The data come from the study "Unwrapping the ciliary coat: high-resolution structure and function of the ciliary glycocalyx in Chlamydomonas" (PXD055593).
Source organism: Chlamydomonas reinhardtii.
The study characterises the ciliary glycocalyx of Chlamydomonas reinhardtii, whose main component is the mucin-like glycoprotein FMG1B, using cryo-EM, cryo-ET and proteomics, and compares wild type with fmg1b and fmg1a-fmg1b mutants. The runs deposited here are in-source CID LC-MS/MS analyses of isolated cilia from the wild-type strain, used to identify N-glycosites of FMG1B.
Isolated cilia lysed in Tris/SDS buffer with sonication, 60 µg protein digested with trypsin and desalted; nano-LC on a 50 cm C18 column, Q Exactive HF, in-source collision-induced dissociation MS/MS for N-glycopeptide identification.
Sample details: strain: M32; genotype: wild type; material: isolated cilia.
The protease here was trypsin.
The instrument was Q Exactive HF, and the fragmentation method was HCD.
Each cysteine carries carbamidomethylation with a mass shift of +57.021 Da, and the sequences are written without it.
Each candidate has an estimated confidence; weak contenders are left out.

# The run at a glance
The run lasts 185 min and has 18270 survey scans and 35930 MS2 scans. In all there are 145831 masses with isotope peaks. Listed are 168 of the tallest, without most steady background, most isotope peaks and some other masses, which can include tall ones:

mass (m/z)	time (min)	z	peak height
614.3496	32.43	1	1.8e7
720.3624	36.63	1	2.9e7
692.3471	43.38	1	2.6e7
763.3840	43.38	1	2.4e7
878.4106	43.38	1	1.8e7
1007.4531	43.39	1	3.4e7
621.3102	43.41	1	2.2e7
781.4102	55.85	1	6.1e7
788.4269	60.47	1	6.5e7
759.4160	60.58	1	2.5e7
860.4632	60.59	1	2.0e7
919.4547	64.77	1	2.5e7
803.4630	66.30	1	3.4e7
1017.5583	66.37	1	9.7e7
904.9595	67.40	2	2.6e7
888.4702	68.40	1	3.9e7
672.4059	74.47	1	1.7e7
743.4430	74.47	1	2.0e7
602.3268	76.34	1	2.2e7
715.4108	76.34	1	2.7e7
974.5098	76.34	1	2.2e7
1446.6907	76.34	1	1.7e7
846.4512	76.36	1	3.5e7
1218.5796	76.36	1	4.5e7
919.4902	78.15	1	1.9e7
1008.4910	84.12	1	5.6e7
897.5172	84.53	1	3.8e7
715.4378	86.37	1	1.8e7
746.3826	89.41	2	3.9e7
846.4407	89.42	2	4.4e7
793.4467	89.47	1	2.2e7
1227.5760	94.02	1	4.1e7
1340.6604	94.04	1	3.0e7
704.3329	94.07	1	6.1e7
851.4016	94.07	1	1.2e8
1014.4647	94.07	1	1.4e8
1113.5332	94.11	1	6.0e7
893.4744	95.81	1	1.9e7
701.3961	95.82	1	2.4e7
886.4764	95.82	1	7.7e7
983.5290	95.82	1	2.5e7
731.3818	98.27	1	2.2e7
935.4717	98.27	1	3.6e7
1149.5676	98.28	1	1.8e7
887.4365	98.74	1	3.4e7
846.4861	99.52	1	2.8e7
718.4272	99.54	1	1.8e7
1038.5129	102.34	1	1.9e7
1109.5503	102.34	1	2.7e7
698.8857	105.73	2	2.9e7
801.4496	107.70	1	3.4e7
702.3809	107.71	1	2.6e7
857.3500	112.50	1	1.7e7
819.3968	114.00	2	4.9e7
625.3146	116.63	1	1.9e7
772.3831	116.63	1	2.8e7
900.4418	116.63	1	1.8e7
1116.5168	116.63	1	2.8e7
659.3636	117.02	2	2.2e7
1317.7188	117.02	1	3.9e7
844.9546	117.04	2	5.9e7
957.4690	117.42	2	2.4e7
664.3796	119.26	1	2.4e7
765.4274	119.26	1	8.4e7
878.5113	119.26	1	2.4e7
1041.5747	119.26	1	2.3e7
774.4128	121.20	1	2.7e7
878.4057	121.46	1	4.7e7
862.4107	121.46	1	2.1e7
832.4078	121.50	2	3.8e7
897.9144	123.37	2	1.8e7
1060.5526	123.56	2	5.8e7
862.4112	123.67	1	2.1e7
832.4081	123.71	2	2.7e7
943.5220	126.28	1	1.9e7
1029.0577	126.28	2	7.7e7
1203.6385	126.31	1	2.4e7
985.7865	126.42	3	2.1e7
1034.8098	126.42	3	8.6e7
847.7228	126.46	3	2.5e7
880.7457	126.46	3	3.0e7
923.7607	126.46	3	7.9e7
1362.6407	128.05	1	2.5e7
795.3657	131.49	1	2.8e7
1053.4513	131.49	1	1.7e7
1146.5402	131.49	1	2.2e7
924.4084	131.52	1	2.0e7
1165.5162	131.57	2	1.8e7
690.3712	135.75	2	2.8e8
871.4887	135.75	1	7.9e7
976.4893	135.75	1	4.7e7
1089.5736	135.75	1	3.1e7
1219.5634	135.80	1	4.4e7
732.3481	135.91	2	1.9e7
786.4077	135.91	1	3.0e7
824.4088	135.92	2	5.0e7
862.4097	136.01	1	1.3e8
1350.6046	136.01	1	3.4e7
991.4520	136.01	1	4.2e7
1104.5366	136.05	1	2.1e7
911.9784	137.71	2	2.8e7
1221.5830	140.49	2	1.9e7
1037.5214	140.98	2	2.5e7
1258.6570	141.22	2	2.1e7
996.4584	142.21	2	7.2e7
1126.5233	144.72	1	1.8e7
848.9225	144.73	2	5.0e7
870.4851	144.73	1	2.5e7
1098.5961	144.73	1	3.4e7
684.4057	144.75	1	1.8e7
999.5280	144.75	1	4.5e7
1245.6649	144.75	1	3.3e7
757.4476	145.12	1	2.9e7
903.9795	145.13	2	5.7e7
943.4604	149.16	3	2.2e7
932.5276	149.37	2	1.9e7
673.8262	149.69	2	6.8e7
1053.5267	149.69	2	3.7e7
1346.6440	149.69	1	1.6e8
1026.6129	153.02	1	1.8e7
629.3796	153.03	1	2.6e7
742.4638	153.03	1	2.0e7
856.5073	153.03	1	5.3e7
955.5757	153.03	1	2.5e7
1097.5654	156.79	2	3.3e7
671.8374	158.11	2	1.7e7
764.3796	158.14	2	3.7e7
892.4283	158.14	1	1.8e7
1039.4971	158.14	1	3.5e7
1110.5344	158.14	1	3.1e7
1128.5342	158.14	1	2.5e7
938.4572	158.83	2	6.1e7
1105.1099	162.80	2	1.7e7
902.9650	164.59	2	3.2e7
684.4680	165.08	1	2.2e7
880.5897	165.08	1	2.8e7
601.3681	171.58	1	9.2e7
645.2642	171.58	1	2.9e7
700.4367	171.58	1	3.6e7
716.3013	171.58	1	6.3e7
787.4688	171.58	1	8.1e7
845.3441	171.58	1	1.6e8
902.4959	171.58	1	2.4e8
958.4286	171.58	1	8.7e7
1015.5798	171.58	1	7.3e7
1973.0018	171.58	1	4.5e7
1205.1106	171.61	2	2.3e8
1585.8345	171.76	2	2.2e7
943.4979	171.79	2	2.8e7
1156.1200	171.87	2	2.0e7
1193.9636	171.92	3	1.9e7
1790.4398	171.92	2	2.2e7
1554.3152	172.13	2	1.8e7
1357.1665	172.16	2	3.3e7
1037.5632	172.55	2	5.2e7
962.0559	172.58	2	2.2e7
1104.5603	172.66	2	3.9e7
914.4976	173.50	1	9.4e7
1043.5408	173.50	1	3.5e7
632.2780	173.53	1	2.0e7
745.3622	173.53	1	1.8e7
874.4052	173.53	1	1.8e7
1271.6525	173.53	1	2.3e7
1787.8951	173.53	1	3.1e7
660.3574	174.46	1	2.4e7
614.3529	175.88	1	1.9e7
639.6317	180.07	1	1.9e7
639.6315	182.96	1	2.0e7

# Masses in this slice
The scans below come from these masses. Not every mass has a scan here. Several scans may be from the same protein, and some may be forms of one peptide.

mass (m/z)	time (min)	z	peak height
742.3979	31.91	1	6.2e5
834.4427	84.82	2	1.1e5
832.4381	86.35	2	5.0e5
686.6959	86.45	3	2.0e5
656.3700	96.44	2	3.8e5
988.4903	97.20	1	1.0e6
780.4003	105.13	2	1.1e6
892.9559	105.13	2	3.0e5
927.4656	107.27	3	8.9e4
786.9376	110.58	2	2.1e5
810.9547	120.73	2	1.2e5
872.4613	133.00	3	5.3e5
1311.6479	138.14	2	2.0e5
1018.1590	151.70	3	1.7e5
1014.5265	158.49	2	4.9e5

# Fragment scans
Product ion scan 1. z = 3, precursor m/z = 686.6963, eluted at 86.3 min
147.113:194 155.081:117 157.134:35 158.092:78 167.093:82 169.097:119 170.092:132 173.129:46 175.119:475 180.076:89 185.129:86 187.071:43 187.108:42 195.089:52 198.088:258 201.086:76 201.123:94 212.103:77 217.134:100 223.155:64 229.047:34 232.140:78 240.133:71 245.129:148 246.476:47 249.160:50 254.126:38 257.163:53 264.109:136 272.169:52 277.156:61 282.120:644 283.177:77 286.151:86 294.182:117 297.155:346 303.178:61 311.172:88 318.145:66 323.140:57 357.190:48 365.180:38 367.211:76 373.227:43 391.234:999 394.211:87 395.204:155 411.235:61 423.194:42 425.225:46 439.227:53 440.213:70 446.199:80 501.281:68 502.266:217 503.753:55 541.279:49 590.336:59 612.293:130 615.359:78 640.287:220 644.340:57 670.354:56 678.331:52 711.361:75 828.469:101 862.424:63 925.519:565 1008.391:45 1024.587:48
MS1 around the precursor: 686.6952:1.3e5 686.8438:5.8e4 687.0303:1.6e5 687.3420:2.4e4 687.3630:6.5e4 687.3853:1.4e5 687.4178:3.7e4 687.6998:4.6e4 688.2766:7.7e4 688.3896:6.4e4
First choice: SGHLPGYQGHVPGGVGAIAQR - fairly confident
Protein: Uncharacterized protein (CHLRE_11g467561v5, A8JF23)
Fragment assignments:
y1 +R	175.119
y2 +Q	303.178
y6	615.359
y9 +GGV	828.469
y10 +P	925.519
y11 +V	1024.587
b3 +SGH	282.120
b4 +L	395.204
y1-NH3	158.092
y2-NH3	286.151
y3-NH3	357.190
b3-H2O	264.109
b9-H2O(2+)	440.213
a3	254.126
a4	367.211
internal PGG	212.103
internal VPGG	311.172
internal PGY	318.145
internal PGGVGA	439.227
internal PGYQGH	640.287

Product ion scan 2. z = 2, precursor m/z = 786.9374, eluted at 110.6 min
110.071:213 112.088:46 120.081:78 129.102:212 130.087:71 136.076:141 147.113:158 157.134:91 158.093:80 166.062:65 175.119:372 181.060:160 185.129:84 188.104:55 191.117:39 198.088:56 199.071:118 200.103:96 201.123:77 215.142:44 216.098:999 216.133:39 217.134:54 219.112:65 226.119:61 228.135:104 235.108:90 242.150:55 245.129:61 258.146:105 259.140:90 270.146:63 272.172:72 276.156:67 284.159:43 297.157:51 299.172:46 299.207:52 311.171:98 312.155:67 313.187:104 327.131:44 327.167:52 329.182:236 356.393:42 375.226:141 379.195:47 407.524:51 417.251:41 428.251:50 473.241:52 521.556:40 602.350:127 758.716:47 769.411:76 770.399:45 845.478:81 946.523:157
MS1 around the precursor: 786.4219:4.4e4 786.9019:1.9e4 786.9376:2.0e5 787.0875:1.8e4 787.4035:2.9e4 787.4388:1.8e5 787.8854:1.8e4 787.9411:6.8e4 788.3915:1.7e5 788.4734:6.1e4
First choice: SQLAQVTGSVGGLVEK - confident
Protein: Kinesin motor domain-containing protein (CHLRE_12g546100v5, A0A2K3D6I6)
Fragment assignments:
y1 +K	147.113
y2 +E	276.156
y3 +V	375.226
y6 +GGL	602.350
y9 +GSV	845.478
y10 +T	946.523
b2 +SQ	216.098
b3 +L	329.182
y1-H2O	129.102
y1-NH3	130.087
y2-H2O	258.146
b2-H2O	198.088
b2-NH3	199.071
b3-H2O	311.171
b3-NH3	312.155
a2	188.104
internal LA-CO	157.134
internal LA	185.129
internal AQ	200.103
internal VT	201.123
internal QV	228.135
internal QL	242.150
internal AQV	299.172
internal QLA	313.187

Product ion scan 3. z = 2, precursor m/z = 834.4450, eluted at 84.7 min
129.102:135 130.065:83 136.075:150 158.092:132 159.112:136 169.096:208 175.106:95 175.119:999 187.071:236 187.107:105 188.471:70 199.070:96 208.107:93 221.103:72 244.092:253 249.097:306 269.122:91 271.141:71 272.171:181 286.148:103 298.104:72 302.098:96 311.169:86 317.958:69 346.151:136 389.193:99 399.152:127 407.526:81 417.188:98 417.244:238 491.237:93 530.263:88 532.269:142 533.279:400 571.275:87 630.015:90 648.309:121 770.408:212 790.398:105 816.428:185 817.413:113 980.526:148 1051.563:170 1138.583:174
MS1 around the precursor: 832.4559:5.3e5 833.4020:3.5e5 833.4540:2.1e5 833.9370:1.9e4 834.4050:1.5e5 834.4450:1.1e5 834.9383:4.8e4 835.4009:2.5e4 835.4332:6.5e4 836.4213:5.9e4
First choice: (pyro)-QHPALSAAAAPAAAAGGPR - fairly confident
Protein: Uncharacterized protein (CHLRE_04g228550v5, A0A2K3DUU5)
Fragment assignments:
y1 +R	175.119
y2 +P	272.171
y12	980.526
y13 +A	1051.563
b2 +(pyro)-QH	249.097
b3 +P	346.151
b4 +A	417.188
y1-NH3	158.092
y18-NH3(2+)	770.408
b11-NH3(2+)	491.237
a2	221.103
a4	389.193
internal PA	169.096
internal AAAG	271.141
internal AAAP	311.169

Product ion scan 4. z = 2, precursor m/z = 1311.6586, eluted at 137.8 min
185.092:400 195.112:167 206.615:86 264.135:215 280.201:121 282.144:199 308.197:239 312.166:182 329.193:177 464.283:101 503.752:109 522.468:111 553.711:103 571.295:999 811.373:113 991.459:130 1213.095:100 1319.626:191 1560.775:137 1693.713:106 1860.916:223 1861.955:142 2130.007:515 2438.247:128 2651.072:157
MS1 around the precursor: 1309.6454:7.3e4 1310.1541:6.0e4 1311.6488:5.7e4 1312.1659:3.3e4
First choice: SPPPIPGDAAASAGLGLSAYAADGGGAPGR picked at isotope +1 - fairly confident
Protein: Kinesin motor domain-containing protein (CHLRE_12g546100v5, A0A2K3D6I6)
Fragment assignments:
y3 +PGR	329.193
y7	571.295
y11	991.459
y15	1319.626
y18 +AGL	1560.775
y22	1860.916
y25 +PGD	2130.007
b2 +SP	185.092
b3 +P	282.144
y3-NH3	312.166
y10-NH3	811.373
b3-H2O	264.135
internal PP	195.112
internal PPI	308.197

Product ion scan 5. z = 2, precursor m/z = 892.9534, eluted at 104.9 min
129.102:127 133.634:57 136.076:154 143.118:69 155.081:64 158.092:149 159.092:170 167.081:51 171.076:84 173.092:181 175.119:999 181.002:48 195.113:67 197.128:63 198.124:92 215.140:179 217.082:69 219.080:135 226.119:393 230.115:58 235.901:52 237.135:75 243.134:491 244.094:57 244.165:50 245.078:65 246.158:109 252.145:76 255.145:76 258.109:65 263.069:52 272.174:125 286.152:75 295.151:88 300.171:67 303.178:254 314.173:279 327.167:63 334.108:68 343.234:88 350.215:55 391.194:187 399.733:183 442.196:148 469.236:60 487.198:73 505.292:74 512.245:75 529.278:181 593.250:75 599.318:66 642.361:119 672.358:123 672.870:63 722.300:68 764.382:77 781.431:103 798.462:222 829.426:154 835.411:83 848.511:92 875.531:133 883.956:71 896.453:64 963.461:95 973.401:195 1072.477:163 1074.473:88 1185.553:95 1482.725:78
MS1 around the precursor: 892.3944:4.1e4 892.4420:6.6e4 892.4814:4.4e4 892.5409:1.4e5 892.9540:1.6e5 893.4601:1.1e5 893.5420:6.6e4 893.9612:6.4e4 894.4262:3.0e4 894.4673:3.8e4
First choice: PQTDMSLVDLRPEQR - confident
Protein: Uncharacterized protein (CHLRE_11g467561v5, A8JF23)
Fragment assignments:
y1 +R	175.119
y2 +Q	303.178
y4 +PE	529.278
y6 +LR	798.462
y11(2+)	672.358
b2 +PQ	226.119
b3 +T	327.167
b4 +D	442.196
b13	1482.725
y1-NH3	158.092
y2-NH3	286.152
y4-NH3	512.245
y6-NH3	781.431
y7-NH3	896.453
y14-H2O(2+)	835.411
a2	198.124
p-H2O(2+)	883.956
internal DMS	334.108

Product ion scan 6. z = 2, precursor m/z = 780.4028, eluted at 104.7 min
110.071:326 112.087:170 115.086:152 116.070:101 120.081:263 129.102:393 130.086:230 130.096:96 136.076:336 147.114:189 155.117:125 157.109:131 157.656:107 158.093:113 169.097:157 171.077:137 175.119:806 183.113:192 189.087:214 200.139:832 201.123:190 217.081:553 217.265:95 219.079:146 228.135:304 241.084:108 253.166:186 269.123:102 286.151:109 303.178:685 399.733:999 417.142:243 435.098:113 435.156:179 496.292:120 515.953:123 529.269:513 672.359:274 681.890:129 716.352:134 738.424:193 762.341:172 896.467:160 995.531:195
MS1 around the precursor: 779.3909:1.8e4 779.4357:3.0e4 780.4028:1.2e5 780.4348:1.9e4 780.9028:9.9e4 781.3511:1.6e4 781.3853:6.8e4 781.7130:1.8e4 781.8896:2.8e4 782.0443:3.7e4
Compared with scan 5, the neutral mass is about 225.10 Da lighter. The two peak together, so the shorter may have broken off the longer in the ion source. Shared peaks include scan 5's y1, y2, y4 and y11(2+).
First choice: TDMSLVDLRPEQR - confident
Protein: Uncharacterized protein (CHLRE_11g467561v5, A8JF23)
Fragment assignments:
y1 +R	175.119
y2 +Q	303.178
y4 +PE	529.269
y6(2+) +LR	399.733
y11(2+)	672.359
b2 +TD	217.081
b4 +MS	435.156
b7 +LVD	762.341
y1-H2O	157.109
y1-NH3	158.093
y2-NH3	286.151
y7-NH3	896.467
y8-NH3	995.531
b4-H2O	417.142
a2	189.087
internal SL-H2O	183.113
internal SL	201.123
internal MS	219.079
immonium R-NH3	112.087

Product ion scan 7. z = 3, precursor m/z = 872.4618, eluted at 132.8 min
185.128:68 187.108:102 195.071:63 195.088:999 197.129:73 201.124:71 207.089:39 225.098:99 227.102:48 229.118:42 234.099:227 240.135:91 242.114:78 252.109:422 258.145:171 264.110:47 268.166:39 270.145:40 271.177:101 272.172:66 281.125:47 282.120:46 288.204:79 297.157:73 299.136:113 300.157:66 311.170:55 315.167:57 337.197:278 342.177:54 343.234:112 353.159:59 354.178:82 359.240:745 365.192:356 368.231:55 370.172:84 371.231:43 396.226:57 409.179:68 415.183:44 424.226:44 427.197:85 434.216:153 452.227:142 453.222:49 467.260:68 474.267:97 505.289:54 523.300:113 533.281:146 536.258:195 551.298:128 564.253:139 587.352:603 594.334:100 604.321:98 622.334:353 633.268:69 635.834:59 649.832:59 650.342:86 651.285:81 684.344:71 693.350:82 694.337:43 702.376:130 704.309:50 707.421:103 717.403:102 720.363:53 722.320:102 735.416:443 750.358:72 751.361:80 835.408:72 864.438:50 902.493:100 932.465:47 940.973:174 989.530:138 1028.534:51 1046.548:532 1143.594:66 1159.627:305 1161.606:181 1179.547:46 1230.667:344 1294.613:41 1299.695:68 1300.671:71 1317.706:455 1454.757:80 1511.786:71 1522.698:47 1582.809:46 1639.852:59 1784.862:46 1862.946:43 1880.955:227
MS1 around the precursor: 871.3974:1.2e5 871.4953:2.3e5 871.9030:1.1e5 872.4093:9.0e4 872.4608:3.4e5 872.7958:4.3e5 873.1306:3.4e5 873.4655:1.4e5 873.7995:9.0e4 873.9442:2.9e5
First choice: HGGLSVALPGSGAGHSALGSTVDLDALR - confident
Protein: Kinesin motor domain-containing protein (CHLRE_12g546100v5, A0A2K3D6I6)
Fragment assignments:
y2 +LR	288.204
y3 +A	359.240
y4 +D	474.267
y5 +L	587.352
y6 +D	702.376
y8 +TV	902.493
y9 +S	989.530
y10 +G	1046.548
y11 +L	1159.627
y12 +A	1230.667
y13 +S	1317.706
y14 +H	1454.757
y15 +G	1511.786
y16 +A	1582.809
y17 +G	1639.852
y20 +PGS	1880.955
y20(2+)	940.973
b2 +HG	195.088
b3 +G	252.109
b4 +L	365.192
b5 +S	452.227
b6 +V	551.298
b7 +A	622.334
b8 +L	735.416
b14	1161.606
b15(2+) +H	649.832
b16(2+) +S	693.350
y2-NH3	271.177
y10-H2O	1028.534
y13-H2O	1299.695
y13-NH3	1300.671
y13-H2O(2+)	650.342
y20-H2O	1862.946
y20-NH3(2+)	932.465
b3-H2O	234.099
b5-H2O	434.216
b6-H2O	533.281
b7-H2O	604.321
b8-H2O	717.403
b14-H2O	1143.594
b16-H2O(2+)	684.344
a4	337.197
a6	523.300
a7	594.334
a8	707.421
internal AL	185.128
internal SV	187.108
internal LS	201.124
internal HS-H2O	207.089
internal HS	225.098
internal DL	229.118
internal GLS-H2O	240.135
internal PGS	242.114
internal GLS	258.145
internal GHS-H2O	264.110
internal LPG	268.166
internal GHS	282.120
internal PGSG	299.136
internal LDA	300.157
internal GGLS	315.167
internal AGHS	353.159
internal PGSGA	370.172
internal LSVA	371.231
internal DLDA	415.183
internal PGSGAG	427.197

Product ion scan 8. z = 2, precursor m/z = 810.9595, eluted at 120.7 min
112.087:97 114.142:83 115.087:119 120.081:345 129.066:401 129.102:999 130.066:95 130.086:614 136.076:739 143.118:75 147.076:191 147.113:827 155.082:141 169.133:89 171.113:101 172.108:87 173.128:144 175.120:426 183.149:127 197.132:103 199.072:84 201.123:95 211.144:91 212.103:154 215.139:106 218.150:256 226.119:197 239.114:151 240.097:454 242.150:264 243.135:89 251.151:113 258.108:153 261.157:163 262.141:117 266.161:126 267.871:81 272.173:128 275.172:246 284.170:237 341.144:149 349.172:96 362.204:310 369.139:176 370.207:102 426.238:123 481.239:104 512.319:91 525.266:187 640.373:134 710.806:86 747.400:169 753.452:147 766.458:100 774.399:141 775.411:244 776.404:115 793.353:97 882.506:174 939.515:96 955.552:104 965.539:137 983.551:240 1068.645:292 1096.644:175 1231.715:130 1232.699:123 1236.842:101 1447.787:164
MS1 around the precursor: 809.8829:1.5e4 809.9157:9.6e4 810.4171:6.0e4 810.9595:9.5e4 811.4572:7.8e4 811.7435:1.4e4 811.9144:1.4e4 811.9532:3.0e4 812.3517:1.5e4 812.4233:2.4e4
First choice: RLLEQIETIYSGAK - confident
Protein: Uncharacterized protein (CHLRE_12g509800v5, A8IKJ2)
Fragment assignments:
y1 +K	147.113
y2 +A	218.150
y3 +G	275.172
y4 +S	362.204
y5 +Y	525.266
y7(2+) +TI	370.207
b4	512.319
b5 +Q	640.373
b6 +I	753.452
b7 +E	882.506
b8 +T	983.551
b9 +I	1096.644
y1-H2O	129.102
y1-NH3	130.086
y2-NH3	201.123
y13-NH3	1447.787
b8-H2O	965.539
a8	955.552
a9	1068.645
immonium R-NH3	112.087
immonium Y	136.076

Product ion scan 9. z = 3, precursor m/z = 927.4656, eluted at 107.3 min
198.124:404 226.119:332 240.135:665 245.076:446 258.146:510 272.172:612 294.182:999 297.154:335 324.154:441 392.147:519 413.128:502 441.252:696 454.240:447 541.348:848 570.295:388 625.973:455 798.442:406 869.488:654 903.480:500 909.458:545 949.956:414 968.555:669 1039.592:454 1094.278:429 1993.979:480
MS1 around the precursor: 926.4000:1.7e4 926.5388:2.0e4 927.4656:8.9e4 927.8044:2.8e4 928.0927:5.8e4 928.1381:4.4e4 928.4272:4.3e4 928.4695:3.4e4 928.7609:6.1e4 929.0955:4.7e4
First choice: LGSVGSNDGSTLGLDSGSHAVAQEPGLVR - fairly confident
Protein: Uncharacterized protein (CHLRE_03g199871v5, A0A2K3DZJ7)
Fragment assignments:
y5	541.348
y7 +QE	798.442
y8 +A	869.488
y9 +V	968.555
y10 +A	1039.592
y18(2+)	903.480
b3 +LGS	258.146
b3-H2O	240.135

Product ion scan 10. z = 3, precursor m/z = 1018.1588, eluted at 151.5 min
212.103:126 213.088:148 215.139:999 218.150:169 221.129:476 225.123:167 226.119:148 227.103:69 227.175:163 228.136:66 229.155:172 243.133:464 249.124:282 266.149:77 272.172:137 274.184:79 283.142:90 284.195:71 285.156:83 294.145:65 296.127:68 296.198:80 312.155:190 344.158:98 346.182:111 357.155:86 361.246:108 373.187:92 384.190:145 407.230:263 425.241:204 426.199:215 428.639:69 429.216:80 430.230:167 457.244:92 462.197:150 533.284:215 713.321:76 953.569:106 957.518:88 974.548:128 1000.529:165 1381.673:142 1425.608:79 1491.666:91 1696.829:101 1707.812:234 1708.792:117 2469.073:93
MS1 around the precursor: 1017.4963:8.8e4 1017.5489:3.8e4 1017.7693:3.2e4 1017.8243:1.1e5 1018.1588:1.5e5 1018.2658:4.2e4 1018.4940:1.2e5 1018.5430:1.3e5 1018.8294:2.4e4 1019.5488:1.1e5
First choice: EIVTFVDPVNDNPNDEYDQLRFPDAK picked at isotope +2 - leaning
Protein: Uncharacterized protein (CHLRE_14g616700v5, A0A2K3CXM6), if the peptide is right
Fragment assignments:
y2 +AK	218.150
y4 +PD	430.230
y8	974.548
y11 +EYD	1381.673
y14 +PND	1707.812
b2 +EI	243.133
b9	1000.529
y8-NH3	957.518
b2-H2O	225.123
b4-H2O	425.241
a2	215.139
internal VDP	312.155
internal DPVN	426.199

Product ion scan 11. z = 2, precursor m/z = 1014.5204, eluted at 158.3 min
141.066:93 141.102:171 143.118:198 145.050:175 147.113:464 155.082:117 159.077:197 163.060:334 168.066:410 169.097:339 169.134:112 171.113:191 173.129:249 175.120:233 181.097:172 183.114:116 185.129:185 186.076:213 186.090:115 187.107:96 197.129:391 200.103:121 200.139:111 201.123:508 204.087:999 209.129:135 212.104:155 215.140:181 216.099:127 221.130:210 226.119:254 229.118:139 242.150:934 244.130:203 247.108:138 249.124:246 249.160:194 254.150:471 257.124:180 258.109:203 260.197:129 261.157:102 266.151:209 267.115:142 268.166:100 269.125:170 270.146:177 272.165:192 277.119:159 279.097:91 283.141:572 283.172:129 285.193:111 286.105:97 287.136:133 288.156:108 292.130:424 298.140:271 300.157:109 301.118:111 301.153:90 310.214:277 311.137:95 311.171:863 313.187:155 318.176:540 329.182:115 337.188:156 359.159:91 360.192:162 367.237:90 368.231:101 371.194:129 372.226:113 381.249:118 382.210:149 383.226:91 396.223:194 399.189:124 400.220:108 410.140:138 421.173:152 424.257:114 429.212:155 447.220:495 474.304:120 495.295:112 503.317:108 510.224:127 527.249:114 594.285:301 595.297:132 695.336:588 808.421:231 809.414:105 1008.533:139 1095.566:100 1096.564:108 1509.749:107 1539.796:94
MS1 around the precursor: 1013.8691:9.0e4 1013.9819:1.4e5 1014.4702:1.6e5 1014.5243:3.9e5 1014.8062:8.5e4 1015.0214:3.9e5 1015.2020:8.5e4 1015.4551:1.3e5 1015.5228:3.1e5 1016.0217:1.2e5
First choice: AGLASLYQESSLLTFEGNK - confident
Protein: Uncharacterized protein (CHLRE_07g316000v5, A8I6D1)
Fragment assignments:
y1 +K	147.113
y2 +N	261.157
y3 +G	318.176
y4 +E	447.220
y5 +F	594.285
y6 +T	695.336
y7 +L	808.421
y9 +SL	1008.533
y10 +S	1095.566
b3 +AGL	242.150
b4 +A	313.187
b5 +S	400.220
y2-NH3	244.130
y3-NH3	301.153
y4-H2O	429.212
b5-H2O	382.210
b6-H2O	495.295
a4	285.193
a5	372.226
internal SSL-H2O	270.146
internal SSL	288.156
internal GLAS	329.182
internal YQE	421.173
y10 M+1	1096.564

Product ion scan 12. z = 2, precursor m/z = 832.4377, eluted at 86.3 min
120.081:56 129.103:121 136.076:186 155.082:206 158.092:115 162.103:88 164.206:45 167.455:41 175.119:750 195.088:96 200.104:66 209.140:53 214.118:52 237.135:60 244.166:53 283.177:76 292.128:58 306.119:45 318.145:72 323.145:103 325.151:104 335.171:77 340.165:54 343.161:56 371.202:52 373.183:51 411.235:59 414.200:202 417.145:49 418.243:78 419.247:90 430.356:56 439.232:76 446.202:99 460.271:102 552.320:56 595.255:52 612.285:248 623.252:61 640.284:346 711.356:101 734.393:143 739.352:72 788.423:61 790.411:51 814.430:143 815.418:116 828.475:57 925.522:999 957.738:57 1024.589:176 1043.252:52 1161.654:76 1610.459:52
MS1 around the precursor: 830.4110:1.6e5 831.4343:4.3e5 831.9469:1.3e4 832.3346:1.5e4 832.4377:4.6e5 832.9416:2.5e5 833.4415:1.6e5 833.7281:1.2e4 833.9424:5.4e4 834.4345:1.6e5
Relative to scan 1, the neutral mass is about 394.21 Da lighter. The peaks in common include that scan's y1, y9, y10 and y11.
First choice: PGYQGHVPGGVGAIAQR - confident
Protein: Uncharacterized protein (CHLRE_11g467561v5, A8JF23)
Fragment assignments:
y1 +R	175.119
y9	828.475
y10 +P	925.522
y11 +V	1024.589
y12 +H	1161.654
b2 +PG	155.082
b3 +Y	318.145
b4 +Q	446.202
b6 +GH	640.284
b7 +V	739.352
y1-NH3	158.092
b6-NH3	623.252
a6	612.285
a7	711.356
internal GH	195.088
internal AQ	200.104
internal HV-CO	209.140
internal GGV	214.118
internal HV	237.135
internal YQ	292.128
internal QGH	323.145
internal PGGVGA	439.232
immonium Y	136.076

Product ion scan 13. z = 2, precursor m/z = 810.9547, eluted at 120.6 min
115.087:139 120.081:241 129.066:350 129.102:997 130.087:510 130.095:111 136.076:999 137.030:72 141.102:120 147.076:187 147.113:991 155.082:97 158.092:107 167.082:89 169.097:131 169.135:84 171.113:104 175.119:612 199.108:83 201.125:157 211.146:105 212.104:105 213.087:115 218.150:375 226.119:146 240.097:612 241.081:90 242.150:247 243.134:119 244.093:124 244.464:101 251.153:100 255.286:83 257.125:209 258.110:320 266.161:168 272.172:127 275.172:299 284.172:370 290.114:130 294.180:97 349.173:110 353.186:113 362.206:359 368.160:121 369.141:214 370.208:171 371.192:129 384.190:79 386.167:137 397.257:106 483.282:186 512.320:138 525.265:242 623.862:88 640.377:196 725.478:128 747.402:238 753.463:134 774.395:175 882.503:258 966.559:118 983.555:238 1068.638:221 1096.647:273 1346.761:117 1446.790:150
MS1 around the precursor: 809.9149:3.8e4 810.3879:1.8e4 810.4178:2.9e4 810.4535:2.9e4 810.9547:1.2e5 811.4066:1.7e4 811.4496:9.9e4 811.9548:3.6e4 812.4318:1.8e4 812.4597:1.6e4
The same precursor as scan 8 and at about the same time. Recurring here: that scan's b8, b9, y1, y2, y3, y4, y5 and y7(2+).
First choice: RLLEQIETIYSGAK - confident
Protein: Uncharacterized protein (CHLRE_12g509800v5, A8IKJ2)
Fragment assignments:
y1 +K	147.113
y2 +A	218.150
y3 +G	275.172
y4 +S	362.206
y5 +Y	525.265
y7(2+) +TI	370.208
b4	512.320
b5 +Q	640.377
b6 +I	753.463
b7 +E	882.503
b8 +T	983.555
b9 +I	1096.647
y1-H2O	129.102
y1-NH3	130.087
y2-NH3	201.125
y13-H2O	1446.790
b8-H2O(2+)	483.282
a9	1068.638
internal LEQ	371.192
immonium Y	136.076

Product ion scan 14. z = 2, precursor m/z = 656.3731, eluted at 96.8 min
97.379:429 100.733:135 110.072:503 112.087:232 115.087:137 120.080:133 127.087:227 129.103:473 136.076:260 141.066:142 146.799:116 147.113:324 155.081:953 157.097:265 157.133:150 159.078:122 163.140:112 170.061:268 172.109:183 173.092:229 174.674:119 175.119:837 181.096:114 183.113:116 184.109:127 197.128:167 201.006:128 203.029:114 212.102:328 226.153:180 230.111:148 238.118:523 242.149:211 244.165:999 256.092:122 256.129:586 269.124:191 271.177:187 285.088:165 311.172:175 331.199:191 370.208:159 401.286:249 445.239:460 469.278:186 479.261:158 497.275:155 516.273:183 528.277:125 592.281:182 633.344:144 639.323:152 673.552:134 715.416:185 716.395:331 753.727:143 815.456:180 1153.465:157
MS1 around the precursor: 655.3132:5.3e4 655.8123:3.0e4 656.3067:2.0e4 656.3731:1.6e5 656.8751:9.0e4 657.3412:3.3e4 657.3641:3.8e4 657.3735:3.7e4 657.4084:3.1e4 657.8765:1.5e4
First choice: PGTAGLVSLAGGSPK - confident
Protein: Kinesin motor domain-containing protein (CHLRE_12g546100v5, A0A2K3D6I6)
Fragment assignments:
y1 +K	147.113
y2 +P	244.165
y3 +S	331.199
y5 +GG	445.239
y6 +A	516.273
y8 +SL	716.395
y9 +V	815.456
b2 +PG	155.081
b3 +T	256.129
b6 +AGL	497.275
y1-H2O	129.103
y2-H2O	226.153
y4-H2O	370.208
b3-H2O	238.118
b6-H2O	479.261
a2	127.087
a6	469.278
internal GTA-H2O	212.102
internal GTA	230.111
internal AGL	242.149

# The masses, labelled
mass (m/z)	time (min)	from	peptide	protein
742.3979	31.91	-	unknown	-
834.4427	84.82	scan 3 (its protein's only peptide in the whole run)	(pyro)-QHPALSAAAAPAAAAGGPR	Uncharacterized protein (A0A2K3DUU5) (rests on one peptide)
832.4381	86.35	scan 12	PGYQGHVPGGVGAIAQR	Uncharacterized protein (A8JF23)
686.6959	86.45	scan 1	SGHLPGYQGHVPGGVGAIAQR	Uncharacterized protein (A8JF23)
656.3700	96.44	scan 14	PGTAGLVSLAGGSPK	Kinesin motor domain-containing protein (A0A2K3D6I6)
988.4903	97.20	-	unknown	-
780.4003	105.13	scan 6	TDMSLVDLRPEQR	Uncharacterized protein (A8JF23)
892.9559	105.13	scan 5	PQTDMSLVDLRPEQR	Uncharacterized protein (A8JF23)
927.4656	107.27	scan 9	LGSVGSNDGSTLGLDSGSHAVAQEPGLVR	Uncharacterized protein (A0A2K3DZJ7)
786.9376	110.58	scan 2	SQLAQVTGSVGGLVEK	Kinesin motor domain-containing protein (A0A2K3D6I6)
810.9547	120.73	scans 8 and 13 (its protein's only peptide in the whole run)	RLLEQIETIYSGAK	Uncharacterized protein (A8IKJ2) (rests on one peptide)
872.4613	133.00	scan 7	HGGLSVALPGSGAGHSALGSTVDLDALR	Kinesin motor domain-containing protein (A0A2K3D6I6)
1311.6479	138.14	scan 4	SPPPIPGDAAASAGLGLSAYAADGGGAPGR picked at isotope +1	Kinesin motor domain-containing protein (A0A2K3D6I6)
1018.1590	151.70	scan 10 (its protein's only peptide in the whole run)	EIVTFVDPVNDNPNDEYDQLRFPDAK picked at isotope +2 (uncertain)	Uncharacterized protein (A0A2K3CXM6), if the peptide is right (rests on one peptide)
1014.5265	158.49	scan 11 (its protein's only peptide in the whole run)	AGLASLYQESSLLTFEGNK	Uncharacterized protein (A8I6D1) (rests on one peptide)

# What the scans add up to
- Scans 1, 5, 6 and 12: 4 peptides of Uncharacterized protein (CHLRE_11g467561v5, A8JF23). These scans cover residues 60-80 and 103-117 of its 146 residues.
- Scans 2, 4, 7 and 14: 4 peptides of Kinesin motor domain-containing protein (CHLRE_12g546100v5, A0A2K3D6I6). These scans cover residues 184-213, 678-693, 877-904 and 1012-1026 of its 1054 residues.